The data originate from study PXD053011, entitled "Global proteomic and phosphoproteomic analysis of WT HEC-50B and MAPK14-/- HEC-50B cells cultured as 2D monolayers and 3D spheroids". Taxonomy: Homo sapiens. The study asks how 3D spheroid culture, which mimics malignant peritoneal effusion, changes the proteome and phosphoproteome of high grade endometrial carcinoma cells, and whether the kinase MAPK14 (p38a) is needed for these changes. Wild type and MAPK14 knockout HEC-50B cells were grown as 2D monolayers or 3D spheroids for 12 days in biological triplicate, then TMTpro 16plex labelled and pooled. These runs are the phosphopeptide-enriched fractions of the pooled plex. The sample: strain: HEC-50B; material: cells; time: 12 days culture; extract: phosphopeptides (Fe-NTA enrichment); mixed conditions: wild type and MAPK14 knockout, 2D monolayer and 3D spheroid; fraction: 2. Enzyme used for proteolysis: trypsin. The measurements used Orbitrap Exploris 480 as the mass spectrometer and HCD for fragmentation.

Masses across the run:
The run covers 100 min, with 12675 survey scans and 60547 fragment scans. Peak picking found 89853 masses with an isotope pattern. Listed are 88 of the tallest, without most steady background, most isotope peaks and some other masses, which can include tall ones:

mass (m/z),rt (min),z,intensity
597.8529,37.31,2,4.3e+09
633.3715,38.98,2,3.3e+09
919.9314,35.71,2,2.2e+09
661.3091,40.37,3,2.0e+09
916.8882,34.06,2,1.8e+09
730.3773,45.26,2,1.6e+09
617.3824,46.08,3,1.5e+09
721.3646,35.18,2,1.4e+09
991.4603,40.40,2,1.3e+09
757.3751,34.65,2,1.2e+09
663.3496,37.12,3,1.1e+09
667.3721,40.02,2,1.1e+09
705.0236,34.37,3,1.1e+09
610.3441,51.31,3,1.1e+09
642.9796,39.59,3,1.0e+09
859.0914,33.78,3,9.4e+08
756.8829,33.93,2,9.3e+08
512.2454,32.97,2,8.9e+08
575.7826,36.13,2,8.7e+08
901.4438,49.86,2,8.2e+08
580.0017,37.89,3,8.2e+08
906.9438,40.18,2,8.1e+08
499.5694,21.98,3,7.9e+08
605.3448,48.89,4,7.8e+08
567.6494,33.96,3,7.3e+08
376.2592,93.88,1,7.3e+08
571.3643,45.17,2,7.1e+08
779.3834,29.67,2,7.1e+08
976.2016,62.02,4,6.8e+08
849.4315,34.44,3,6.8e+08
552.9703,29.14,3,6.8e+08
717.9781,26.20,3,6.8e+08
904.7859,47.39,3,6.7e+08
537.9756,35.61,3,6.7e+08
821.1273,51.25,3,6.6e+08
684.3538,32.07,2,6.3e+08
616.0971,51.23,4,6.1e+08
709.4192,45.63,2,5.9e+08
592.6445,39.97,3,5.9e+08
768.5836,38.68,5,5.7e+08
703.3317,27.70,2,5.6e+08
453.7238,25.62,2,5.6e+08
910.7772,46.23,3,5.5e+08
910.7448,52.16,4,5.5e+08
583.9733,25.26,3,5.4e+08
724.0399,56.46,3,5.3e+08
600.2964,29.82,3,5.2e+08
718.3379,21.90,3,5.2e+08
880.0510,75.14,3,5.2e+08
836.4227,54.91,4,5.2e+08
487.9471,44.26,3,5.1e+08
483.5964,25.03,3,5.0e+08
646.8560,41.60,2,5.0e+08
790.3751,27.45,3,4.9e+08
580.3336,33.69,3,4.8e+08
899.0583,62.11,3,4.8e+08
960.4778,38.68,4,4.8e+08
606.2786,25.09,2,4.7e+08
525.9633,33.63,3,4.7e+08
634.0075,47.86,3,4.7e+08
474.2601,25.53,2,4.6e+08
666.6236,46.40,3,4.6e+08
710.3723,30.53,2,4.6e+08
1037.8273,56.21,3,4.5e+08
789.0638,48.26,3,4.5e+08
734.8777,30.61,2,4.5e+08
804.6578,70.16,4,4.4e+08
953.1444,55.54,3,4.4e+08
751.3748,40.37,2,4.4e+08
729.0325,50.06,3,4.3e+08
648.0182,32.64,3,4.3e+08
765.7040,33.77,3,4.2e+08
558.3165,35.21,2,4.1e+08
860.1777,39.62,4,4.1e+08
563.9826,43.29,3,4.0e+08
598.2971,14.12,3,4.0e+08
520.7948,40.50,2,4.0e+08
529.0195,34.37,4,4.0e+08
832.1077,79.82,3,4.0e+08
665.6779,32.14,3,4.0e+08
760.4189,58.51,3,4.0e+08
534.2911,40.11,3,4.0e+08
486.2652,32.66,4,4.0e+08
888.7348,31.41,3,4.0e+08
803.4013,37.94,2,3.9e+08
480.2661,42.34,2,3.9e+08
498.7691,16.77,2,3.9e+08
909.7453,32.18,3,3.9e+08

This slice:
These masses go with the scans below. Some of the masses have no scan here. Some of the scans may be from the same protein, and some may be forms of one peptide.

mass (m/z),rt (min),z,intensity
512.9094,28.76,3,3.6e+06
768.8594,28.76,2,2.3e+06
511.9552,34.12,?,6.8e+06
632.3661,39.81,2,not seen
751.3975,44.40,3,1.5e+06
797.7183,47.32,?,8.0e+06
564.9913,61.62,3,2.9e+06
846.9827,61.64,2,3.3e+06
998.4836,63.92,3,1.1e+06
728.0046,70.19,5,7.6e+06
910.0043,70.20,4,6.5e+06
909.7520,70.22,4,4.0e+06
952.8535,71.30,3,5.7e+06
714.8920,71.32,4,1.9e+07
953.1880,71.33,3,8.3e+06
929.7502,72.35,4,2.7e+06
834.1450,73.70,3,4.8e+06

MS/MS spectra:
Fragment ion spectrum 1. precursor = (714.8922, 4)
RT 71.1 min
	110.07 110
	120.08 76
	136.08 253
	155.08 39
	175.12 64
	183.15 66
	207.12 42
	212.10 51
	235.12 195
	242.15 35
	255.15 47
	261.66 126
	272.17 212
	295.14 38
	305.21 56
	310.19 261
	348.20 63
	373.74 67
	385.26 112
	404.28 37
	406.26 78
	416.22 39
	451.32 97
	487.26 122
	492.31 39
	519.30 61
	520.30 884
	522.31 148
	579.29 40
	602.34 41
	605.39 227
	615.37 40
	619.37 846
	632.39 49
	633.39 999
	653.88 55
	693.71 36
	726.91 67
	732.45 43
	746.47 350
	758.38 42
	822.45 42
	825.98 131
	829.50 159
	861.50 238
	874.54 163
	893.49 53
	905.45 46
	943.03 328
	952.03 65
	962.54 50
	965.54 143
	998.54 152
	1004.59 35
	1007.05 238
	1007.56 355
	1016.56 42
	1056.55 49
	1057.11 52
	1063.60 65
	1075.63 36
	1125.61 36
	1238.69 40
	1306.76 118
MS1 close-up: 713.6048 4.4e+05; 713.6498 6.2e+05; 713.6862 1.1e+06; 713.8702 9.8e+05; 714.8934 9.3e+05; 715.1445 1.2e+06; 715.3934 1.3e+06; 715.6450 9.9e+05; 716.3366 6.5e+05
Candidates: {"[+304.2071]-TNILQYASTRPPTLS[+79.9663]PIPHIPR": 0.90, "[+304.2071]-TNILQYASTRPPT[+79.9663]LSPIPHIPR": 0.10}
Positional isomers that this scan does not fully resolve.
Protein: Retinoblastoma-associated protein (RB1, P06400)
Ions assigned, assuming the first: imm(H) (110.07); imm(Y) (136.08); y1 (175.12); y5+++ (207.12); PH internal (235.12); LQ internal (242.15); y2-NH3 (255.15); y4++ (261.66); y2 (272.17); intact tag (305.21); y5++ (310.19); IPH internal (348.20); y3 (385.26); b1 (406.26); ASTR internal (416.22); a2 (492.31); b2 (520.30); y4 (522.31); y5-NH3 (602.34); a3 (605.39); b3-H2O (615.37); y5 (619.37); b3 (633.39); y12-H3PO4++ (653.88); b10++ (726.91); y6 (732.45); b4 (746.47); y15-H3PO4++ (825.98); y7 (829.50); y16-H3PO4++ (861.50); b5 (874.54); y17-H3PO4++ (943.03); b15-H3PO4++ (965.54); y18-H3PO4++ (1007.05); y18-H3PO4++ iso1 (1007.56); y19-H3PO4++ (1063.60); y12-H3PO4 (1306.76)

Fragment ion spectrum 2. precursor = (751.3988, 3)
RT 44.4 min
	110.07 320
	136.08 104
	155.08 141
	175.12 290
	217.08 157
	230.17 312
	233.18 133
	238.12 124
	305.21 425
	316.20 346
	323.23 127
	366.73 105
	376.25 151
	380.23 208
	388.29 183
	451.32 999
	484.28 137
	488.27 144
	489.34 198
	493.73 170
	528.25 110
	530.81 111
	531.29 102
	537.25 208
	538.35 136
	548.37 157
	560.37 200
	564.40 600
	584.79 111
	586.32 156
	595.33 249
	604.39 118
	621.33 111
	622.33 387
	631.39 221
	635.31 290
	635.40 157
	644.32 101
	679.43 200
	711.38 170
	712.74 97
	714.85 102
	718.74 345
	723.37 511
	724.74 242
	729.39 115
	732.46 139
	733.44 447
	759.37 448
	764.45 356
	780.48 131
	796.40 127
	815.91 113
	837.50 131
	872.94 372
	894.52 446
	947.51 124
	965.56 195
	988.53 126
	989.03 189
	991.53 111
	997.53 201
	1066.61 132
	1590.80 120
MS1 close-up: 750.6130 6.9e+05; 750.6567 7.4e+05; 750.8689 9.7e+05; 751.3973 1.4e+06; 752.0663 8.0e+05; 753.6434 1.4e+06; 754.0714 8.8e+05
Candidates: {"[+304.2071]-RST[+79.9663]QESLTAGGTDLK[+304.2071]": 0.60, "[+304.2071]-RS[+79.9663]TQESLTAGGTDLK[+304.2071]": 0.35}
Positional isomers that this scan does not fully resolve.
Protein: Leucine-rich repeat-containing protein 41 (LRRC41, Q15345)
Ions assigned, assuming the first: intact tag (305.21); b3-H3PO4++ (316.20); b4-H3PO4++ (380.23); y1 (451.32); b6-H3PO4++ (488.27); b5++ (493.73); b6-H2O++ (528.25); b6++ (537.25); y2 (564.40); b7-H2O++ (584.79); b8-H3PO4++ (595.33); b3-H3PO4 (631.39); b8-H2O++ (635.31); b8++ (644.32); y3 (679.43); parent-H3PO4+++ (718.74); y4 (780.48); y5 (837.50); y6 (894.52); y7 (965.56); y8 (1066.61); b13-H3PO4 (1590.80)

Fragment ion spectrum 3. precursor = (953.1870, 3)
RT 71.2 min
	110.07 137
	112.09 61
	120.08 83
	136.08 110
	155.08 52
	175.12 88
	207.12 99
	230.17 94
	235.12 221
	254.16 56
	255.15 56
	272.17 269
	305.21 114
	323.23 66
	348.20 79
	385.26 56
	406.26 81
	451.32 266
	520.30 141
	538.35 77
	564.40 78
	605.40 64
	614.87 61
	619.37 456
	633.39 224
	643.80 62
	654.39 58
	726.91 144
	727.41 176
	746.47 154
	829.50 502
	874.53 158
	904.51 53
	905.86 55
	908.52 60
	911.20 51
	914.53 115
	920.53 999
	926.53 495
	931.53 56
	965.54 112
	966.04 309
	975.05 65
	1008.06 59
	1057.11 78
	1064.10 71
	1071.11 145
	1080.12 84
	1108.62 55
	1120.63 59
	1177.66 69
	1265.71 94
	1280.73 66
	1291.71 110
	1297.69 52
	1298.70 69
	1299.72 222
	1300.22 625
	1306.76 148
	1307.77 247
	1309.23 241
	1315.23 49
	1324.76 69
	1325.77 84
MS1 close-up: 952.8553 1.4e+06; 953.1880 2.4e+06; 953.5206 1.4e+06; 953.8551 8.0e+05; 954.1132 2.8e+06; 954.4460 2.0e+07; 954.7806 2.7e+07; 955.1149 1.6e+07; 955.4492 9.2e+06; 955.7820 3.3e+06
Candidates: {"[+304.2071]-TNILQYASTRPPTLS[+79.9663]PIPHIPR as its M+1 isotope": 0.95}
Protein: Retinoblastoma-associated protein (RB1, P06400)
Ions assigned: imm(H) (110.07); imm(R-NH3) (112.09); imm(Y) (136.08); y1 (175.12); y2-H2O (254.16); y2-NH3 (255.15); y2 (272.17); intact tag (305.21); IPH internal (348.20); y3 (385.26); b1 (406.26); b2 (520.30); a3 (605.40); y5 (619.37); b3 (633.39); b10++ (726.91); b10++ iso1 (727.41); b4 (746.47); y7 (829.50); b5 (874.53); b15-H3PO4++ (965.54); b15-H3PO4++ iso1 (966.04); b7 (1108.62); b8-H2O (1177.66); y12-H3PO4 (1306.76); y12-H3PO4 iso1 (1307.77)

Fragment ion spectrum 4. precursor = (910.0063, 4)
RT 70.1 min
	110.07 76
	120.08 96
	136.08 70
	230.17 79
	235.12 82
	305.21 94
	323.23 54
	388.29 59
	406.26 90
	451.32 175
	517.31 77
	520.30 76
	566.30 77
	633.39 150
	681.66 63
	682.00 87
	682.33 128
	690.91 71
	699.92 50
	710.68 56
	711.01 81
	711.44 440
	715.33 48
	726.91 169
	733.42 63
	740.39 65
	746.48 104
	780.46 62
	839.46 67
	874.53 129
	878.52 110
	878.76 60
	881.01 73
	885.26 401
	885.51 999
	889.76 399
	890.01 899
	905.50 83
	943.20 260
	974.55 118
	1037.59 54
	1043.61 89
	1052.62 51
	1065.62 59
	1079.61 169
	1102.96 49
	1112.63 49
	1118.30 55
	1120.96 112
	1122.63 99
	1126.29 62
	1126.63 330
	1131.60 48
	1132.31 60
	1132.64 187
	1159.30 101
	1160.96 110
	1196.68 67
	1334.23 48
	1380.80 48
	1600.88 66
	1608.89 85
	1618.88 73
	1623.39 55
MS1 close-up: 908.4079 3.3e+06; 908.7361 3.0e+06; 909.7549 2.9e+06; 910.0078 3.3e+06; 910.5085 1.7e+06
Candidates: {"[+304.2071]-TNILQYASTRPPTLSPIPHIPRS[+79.9663]PYK[+304.2071] as its M+1 isotope": 0.99}
Protein: Retinoblastoma-associated protein (RB1, P06400)
Ions assigned: imm(H) (110.07); imm(Y) (136.08); intact tag (305.21); b1 (406.26); y1 (451.32); y6-H3PO4++ (517.31); b2 (520.30); y6++ (566.30); b3 (633.39); y9-H3PO4++ (690.91); y3 (711.44); b10++ (726.91); b4 (746.48); y4-H3PO4 (780.46); b5 (874.53); parent-H3PO4++++ (885.26); parent-H3PO4++++ iso1 (885.51); parent-NH3++++ (905.50); b15++ (974.55); b6 (1037.59); y16-H3PO4++ (1043.61); b17++ (1079.61); b19++ (1196.68); y9-H3PO4 (1380.80)

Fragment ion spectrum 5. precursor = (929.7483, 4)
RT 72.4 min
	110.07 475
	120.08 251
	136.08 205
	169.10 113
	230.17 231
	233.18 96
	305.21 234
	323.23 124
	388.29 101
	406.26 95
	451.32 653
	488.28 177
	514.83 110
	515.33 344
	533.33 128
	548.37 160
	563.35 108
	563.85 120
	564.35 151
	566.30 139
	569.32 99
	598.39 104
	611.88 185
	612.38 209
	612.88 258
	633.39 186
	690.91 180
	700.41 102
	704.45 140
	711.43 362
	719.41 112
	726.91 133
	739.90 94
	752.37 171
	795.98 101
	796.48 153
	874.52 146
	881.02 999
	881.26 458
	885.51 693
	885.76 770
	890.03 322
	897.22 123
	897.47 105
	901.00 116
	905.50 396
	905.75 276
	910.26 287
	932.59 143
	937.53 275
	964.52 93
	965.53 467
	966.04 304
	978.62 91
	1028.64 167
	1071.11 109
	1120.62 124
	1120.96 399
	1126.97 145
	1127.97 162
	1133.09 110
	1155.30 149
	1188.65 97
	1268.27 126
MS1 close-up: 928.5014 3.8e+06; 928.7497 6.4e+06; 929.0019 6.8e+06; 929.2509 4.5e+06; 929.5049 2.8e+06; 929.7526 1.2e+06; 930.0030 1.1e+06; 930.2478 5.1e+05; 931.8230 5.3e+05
Compared with scan 1, the neutral mass is about 859.42 Da heavier. Shared peaks include that scan's b1, b3, b5 and b10++. Shifted by that mass, divided by the ion's charge: scan 1's y5++ to 739.90 (y9++ here).
Candidates: {"[+304.2071]-TNILQYASTRPPTLS[+79.9663]PIPHIPRS[+79.9663]PYK[+304.2071]": 0.85}
Protein: Retinoblastoma-associated protein (RB1, P06400)
Ions assigned: imm(H) (110.07); imm(Y) (136.08); intact tag (305.21); b1 (406.26); y1 (451.32); y6++ (566.30); b3 (633.39); y9-H3PO4++ (690.91); y3 (711.43); b10++ (726.91); y9++ (739.90); y11-H3PO4++ (795.98); y11-H3PO4++ iso1 (796.48); b5 (874.52)

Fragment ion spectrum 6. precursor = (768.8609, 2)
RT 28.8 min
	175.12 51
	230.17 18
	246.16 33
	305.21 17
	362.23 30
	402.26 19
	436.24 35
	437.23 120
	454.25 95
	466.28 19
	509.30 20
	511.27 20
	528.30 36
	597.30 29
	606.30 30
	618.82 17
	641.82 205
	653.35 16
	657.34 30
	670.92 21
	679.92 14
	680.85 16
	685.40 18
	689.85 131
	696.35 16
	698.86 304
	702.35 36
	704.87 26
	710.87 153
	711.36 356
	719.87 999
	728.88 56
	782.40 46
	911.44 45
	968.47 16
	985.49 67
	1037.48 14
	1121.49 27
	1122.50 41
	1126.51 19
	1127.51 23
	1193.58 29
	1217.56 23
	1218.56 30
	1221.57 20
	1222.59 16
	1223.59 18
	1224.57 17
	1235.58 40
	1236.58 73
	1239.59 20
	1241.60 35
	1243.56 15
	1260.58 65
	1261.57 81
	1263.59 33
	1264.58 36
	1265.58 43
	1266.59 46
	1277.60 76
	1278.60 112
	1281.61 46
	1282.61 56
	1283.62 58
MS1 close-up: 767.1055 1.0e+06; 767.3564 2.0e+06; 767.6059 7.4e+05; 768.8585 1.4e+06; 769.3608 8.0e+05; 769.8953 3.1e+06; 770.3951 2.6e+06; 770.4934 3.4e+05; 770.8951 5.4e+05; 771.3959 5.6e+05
Candidates: {"[+304.2071]-GFGSEEGS[+79.9663]RAR": 0.99}
Protein: RNA-binding protein 8A (RBM8A, Q9Y5S9)
Ions assigned: y1 (175.12); y2 (246.16); intact tag (305.21); b1 (362.23); y3 (402.26); b2 (509.30); y5-H3PO4 (528.30); b9-H3PO4++ (597.30); b4 (653.35); y6-H3PO4 (657.34); parent-H3PO4++ (719.87); b5 (782.40); b6 (911.44); b7 (968.47); b8-H3PO4 (1037.48); b9-H3PO4 (1193.58)

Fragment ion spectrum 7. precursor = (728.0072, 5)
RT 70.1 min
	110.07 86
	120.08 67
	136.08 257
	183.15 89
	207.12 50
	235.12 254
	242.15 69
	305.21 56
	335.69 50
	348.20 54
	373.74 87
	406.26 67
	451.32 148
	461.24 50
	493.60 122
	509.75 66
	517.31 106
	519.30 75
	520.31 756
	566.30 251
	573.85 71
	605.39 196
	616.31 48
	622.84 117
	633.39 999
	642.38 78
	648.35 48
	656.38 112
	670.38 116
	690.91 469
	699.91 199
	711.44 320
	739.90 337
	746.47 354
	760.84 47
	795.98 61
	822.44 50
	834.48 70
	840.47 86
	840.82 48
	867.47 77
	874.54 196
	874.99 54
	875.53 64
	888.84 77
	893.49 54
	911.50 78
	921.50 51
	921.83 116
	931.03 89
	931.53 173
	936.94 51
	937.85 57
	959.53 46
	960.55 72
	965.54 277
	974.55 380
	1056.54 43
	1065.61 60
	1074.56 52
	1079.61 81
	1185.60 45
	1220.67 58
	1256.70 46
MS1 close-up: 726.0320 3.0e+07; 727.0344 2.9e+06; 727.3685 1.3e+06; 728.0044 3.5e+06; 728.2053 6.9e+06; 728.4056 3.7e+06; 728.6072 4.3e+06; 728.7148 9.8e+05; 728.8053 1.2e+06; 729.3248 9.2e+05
Compared with scan 5, the neutral mass is about 79.96 Da lighter. Recurring here: that scan's b1, b3, y1, y3, y6++ and y9++.
Candidates: {"[+304.2071]-TNILQYASTRPPTLSPIPHIPRS[+79.9663]PYK[+304.2071]": 0.99}
Protein: Retinoblastoma-associated protein (RB1, P06400)
Ions assigned: imm(H) (110.07); imm(Y) (136.08); PH-CO internal (207.12); PH internal (235.12); LQ internal (242.15); intact tag (305.21); IPH internal (348.20); b1 (406.26); y1 (451.32); y8+++ (461.24); y9+++ (493.60); y6-H3PO4++ (517.31); b2 (520.31); y6++ (566.30); y7-H3PO4++ (573.85); a3 (605.39); y7++ (622.84); b3 (633.39); y8-H3PO4++ (642.38); y9-H3PO4++ (690.91); y3 (711.44); y9++ (739.90); b4 (746.47); y11-H3PO4++ (795.98); y21+++ (921.50); y21+++ iso1 (921.83); b14++ (931.03); b14++ iso1 (931.53); b15-H2O++ (965.54); b15++ (974.55); b17++ (1079.61)

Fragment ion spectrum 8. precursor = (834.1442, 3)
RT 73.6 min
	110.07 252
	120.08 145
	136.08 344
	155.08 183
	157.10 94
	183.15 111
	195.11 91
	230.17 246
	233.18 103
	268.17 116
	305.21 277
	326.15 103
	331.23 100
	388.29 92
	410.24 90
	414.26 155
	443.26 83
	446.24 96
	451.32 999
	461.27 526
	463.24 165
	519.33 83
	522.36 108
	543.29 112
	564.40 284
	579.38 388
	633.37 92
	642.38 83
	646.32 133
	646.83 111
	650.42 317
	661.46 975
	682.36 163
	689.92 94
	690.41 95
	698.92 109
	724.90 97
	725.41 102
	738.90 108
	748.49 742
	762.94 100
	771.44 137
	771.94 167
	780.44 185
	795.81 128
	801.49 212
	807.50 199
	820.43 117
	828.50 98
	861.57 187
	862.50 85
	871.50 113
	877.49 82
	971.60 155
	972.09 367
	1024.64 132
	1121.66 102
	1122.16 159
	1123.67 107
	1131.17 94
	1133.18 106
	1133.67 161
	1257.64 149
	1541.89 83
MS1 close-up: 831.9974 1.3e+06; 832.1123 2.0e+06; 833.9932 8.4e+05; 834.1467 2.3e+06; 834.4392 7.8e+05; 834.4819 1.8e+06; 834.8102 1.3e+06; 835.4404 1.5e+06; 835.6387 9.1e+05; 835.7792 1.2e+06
Candidates: {"[+304.2071]-SS[+79.9663]PLRIPGGNIYISPLK[+304.2071]": 0.90, "[+304.2071]-S[+79.9663]SPLRIPGGNIYISPLK[+304.2071]": 0.10}
Positional isomers that this scan does not fully resolve.
Protein: Retinoblastoma-associated protein (RB1, P06400)
Ions assigned, assuming the first: imm(Y) (136.08); PG internal (155.08); IPG internal (268.17); intact tag (305.21); PGGN internal (326.15); y3++ (331.23); b5-H3PO4++ (414.26); y1 (451.32); b2-H3PO4 (461.27); b5++ (463.24); b7-H3PO4++ (519.33); y2 (564.40); b10-H3PO4++ (633.37); y3 (661.46); b10++ (682.36); b11-H3PO4++ (689.92); b11-H3PO4++ iso1 (690.41); b11++ (738.90); y4 (748.49); b12-H3PO4++ (771.44); b12-H3PO4++ iso1 (771.94); parent-H3PO4+++ (801.49); b12++ (820.43); y5 (861.57); b14-H3PO4++ (871.50); y15++ (971.60); y6 (1024.64); b12-H3PO4 (1541.89)

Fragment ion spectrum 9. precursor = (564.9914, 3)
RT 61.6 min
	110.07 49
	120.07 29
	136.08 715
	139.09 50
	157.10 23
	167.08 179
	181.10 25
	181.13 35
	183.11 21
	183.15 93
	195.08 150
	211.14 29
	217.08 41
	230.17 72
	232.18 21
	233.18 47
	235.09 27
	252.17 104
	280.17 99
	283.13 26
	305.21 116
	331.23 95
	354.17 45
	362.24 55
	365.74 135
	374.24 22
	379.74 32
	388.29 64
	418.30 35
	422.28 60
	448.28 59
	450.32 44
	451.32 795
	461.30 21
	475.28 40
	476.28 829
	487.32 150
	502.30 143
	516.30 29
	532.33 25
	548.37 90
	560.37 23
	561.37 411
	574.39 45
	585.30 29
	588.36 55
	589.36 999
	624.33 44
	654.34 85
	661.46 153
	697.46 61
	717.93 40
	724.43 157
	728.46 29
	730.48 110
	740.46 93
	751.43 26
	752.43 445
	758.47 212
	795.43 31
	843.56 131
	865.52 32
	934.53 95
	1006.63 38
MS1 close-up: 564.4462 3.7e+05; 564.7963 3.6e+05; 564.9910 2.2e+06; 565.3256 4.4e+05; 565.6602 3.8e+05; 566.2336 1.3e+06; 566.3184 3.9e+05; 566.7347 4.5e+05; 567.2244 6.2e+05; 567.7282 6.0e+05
Against scan 8, this peptide measures about 807.46 Da lighter. Shared peaks include that scan's y1, y3 and y3++.
Candidates: {"[+304.2071]-GNIYIS[+79.9663]PLK[+304.2071]": 0.99}
Protein: Retinoblastoma-associated protein (RB1, P06400)
Ions assigned: imm(Y) (136.08); PL-CO internal (183.15); PL internal (211.14); intact tag (305.21); y3++ (331.23); b1 (362.24); y4-H3PO4++ (365.74); y5-H3PO4++ (422.28); a2 (448.28); y1 (451.32); b2 (476.28); parent-H3PO4+++ (532.33); a3 (561.37); b3 (589.36); y3 (661.46); a4 (724.43); y4-H3PO4 (730.48); b4 (752.43); y5-H3PO4 (843.56); b5 (865.52); b6-H3PO4 (934.53); y6-H3PO4 (1006.63)

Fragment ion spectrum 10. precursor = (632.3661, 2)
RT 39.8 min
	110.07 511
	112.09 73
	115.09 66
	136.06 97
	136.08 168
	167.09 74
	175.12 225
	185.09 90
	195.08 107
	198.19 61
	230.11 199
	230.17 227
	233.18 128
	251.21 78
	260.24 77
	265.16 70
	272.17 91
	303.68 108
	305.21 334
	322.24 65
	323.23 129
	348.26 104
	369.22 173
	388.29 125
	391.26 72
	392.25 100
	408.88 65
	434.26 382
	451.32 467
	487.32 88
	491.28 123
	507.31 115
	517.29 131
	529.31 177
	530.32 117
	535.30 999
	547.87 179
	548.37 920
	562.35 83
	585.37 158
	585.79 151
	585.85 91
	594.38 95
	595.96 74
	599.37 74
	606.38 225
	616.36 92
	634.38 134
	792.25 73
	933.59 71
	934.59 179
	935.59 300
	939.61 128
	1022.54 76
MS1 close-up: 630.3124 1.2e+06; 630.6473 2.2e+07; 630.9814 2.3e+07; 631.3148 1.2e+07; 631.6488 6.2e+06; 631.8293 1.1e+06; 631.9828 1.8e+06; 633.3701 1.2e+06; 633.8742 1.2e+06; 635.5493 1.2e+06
Candidates: no peptide assigned

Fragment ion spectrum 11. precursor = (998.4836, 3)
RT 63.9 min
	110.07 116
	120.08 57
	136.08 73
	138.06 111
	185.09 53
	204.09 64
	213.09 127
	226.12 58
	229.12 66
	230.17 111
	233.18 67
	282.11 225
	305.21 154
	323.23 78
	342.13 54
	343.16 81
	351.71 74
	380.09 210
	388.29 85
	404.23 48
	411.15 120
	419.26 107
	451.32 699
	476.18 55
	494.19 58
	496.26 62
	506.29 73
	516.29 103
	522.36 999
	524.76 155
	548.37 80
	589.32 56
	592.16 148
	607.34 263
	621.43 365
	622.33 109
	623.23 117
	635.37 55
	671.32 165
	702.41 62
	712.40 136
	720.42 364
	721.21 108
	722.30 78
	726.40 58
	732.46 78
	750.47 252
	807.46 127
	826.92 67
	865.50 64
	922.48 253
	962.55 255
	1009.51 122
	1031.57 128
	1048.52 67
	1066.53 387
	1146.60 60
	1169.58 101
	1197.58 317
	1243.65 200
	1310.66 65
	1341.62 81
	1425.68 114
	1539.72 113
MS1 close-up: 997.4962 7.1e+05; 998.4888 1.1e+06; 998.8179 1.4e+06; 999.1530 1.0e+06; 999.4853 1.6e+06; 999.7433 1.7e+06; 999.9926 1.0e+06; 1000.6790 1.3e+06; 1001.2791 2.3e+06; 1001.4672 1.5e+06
Candidates: {"[+304.2071]-NSTLSDSGMIDNLPDS[+79.9663]PDEVAK[+304.2071]": 0.99}
Protein: SH3 domain-binding protein 4 (SH3BP4, Q9P0V3)
Ions assigned: PD-CO internal (185.09); PD internal (213.09); ID internal (229.12); intact tag (305.21); PDE internal (342.13); IDN internal (343.16); PDS[+79.9663] internal (380.09); b1 (419.26); y1 (451.32); b2 (506.29); y7-H3PO4++ (516.29); y2 (522.36); b3-H2O (589.32); PDS[+79.9663]PD internal (592.16); b3 (607.34); y3 (621.43); y9-H3PO4++ (622.33); y9++ (671.32); b4-H2O (702.41); b4 (720.42); PDS[+79.9663]PDE internal (721.21); y4-H2O (732.46); y4 (750.47); b5 (807.46); y5 (865.50); b6 (922.48); y6 (962.55); b7 (1009.51); y7-H3PO4 (1031.57); b8-H2O (1048.52); b8 (1066.53); y8-H3PO4 (1146.60); a9 (1169.58); b9 (1197.58); y9-H3PO4 (1243.65); b10 (1310.66); y9 (1341.62); b11 (1425.68); b12 (1539.72)

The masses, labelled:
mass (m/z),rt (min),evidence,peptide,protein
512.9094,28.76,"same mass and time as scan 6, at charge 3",[+304.2071]-GFGSEEGS[+79.9663]RAR,RBM8A
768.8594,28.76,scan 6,[+304.2071]-GFGSEEGS[+79.9663]RAR,RBM8A
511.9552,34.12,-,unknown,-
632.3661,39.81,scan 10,unknown,-
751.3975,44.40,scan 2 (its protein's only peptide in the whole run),[+304.2071]-RST[+79.9663]QESLTAGGTDLK[+304.2071] (site uncertain),LRRC41 (rests on one peptide)
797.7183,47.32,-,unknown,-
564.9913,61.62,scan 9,[+304.2071]-GNIYIS[+79.9663]PLK[+304.2071],RB1
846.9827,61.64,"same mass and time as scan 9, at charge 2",[+304.2071]-GNIYIS[+79.9663]PLK[+304.2071],RB1
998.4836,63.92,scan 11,[+304.2071]-NSTLSDSGMIDNLPDS[+79.9663]PDEVAK[+304.2071],SH3BP4
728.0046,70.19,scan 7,[+304.2071]-TNILQYASTRPPTLSPIPHIPRS[+79.9663]PYK[+304.2071],RB1
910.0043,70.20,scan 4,[+304.2071]-TNILQYASTRPPTLSPIPHIPRS[+79.9663]PYK[+304.2071] as its M+1 isotope,RB1
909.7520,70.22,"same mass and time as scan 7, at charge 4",[+304.2071]-TNILQYASTRPPTLSPIPHIPRS[+79.9663]PYK[+304.2071],RB1
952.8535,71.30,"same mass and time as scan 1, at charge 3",[+304.2071]-TNILQYASTRPPTLS[+79.9663]PIPHIPR (site uncertain),RB1
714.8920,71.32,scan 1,[+304.2071]-TNILQYASTRPPTLS[+79.9663]PIPHIPR (site uncertain),RB1
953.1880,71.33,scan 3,[+304.2071]-TNILQYASTRPPTLS[+79.9663]PIPHIPR as its M+1 isotope,RB1
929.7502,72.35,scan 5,[+304.2071]-TNILQYASTRPPTLS[+79.9663]PIPHIPRS[+79.9663]PYK[+304.2071],RB1
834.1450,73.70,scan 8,[+304.2071]-SS[+79.9663]PLRIPGGNIYISPLK[+304.2071] (site uncertain),RB1

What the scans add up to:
- Scans 1, 3, 4, 5, 7, 8 and 9: 4 peptides of Retinoblastoma-associated protein (RB1, P06400). These scans cover residues 766-791 and 794-810 of its 928 residues.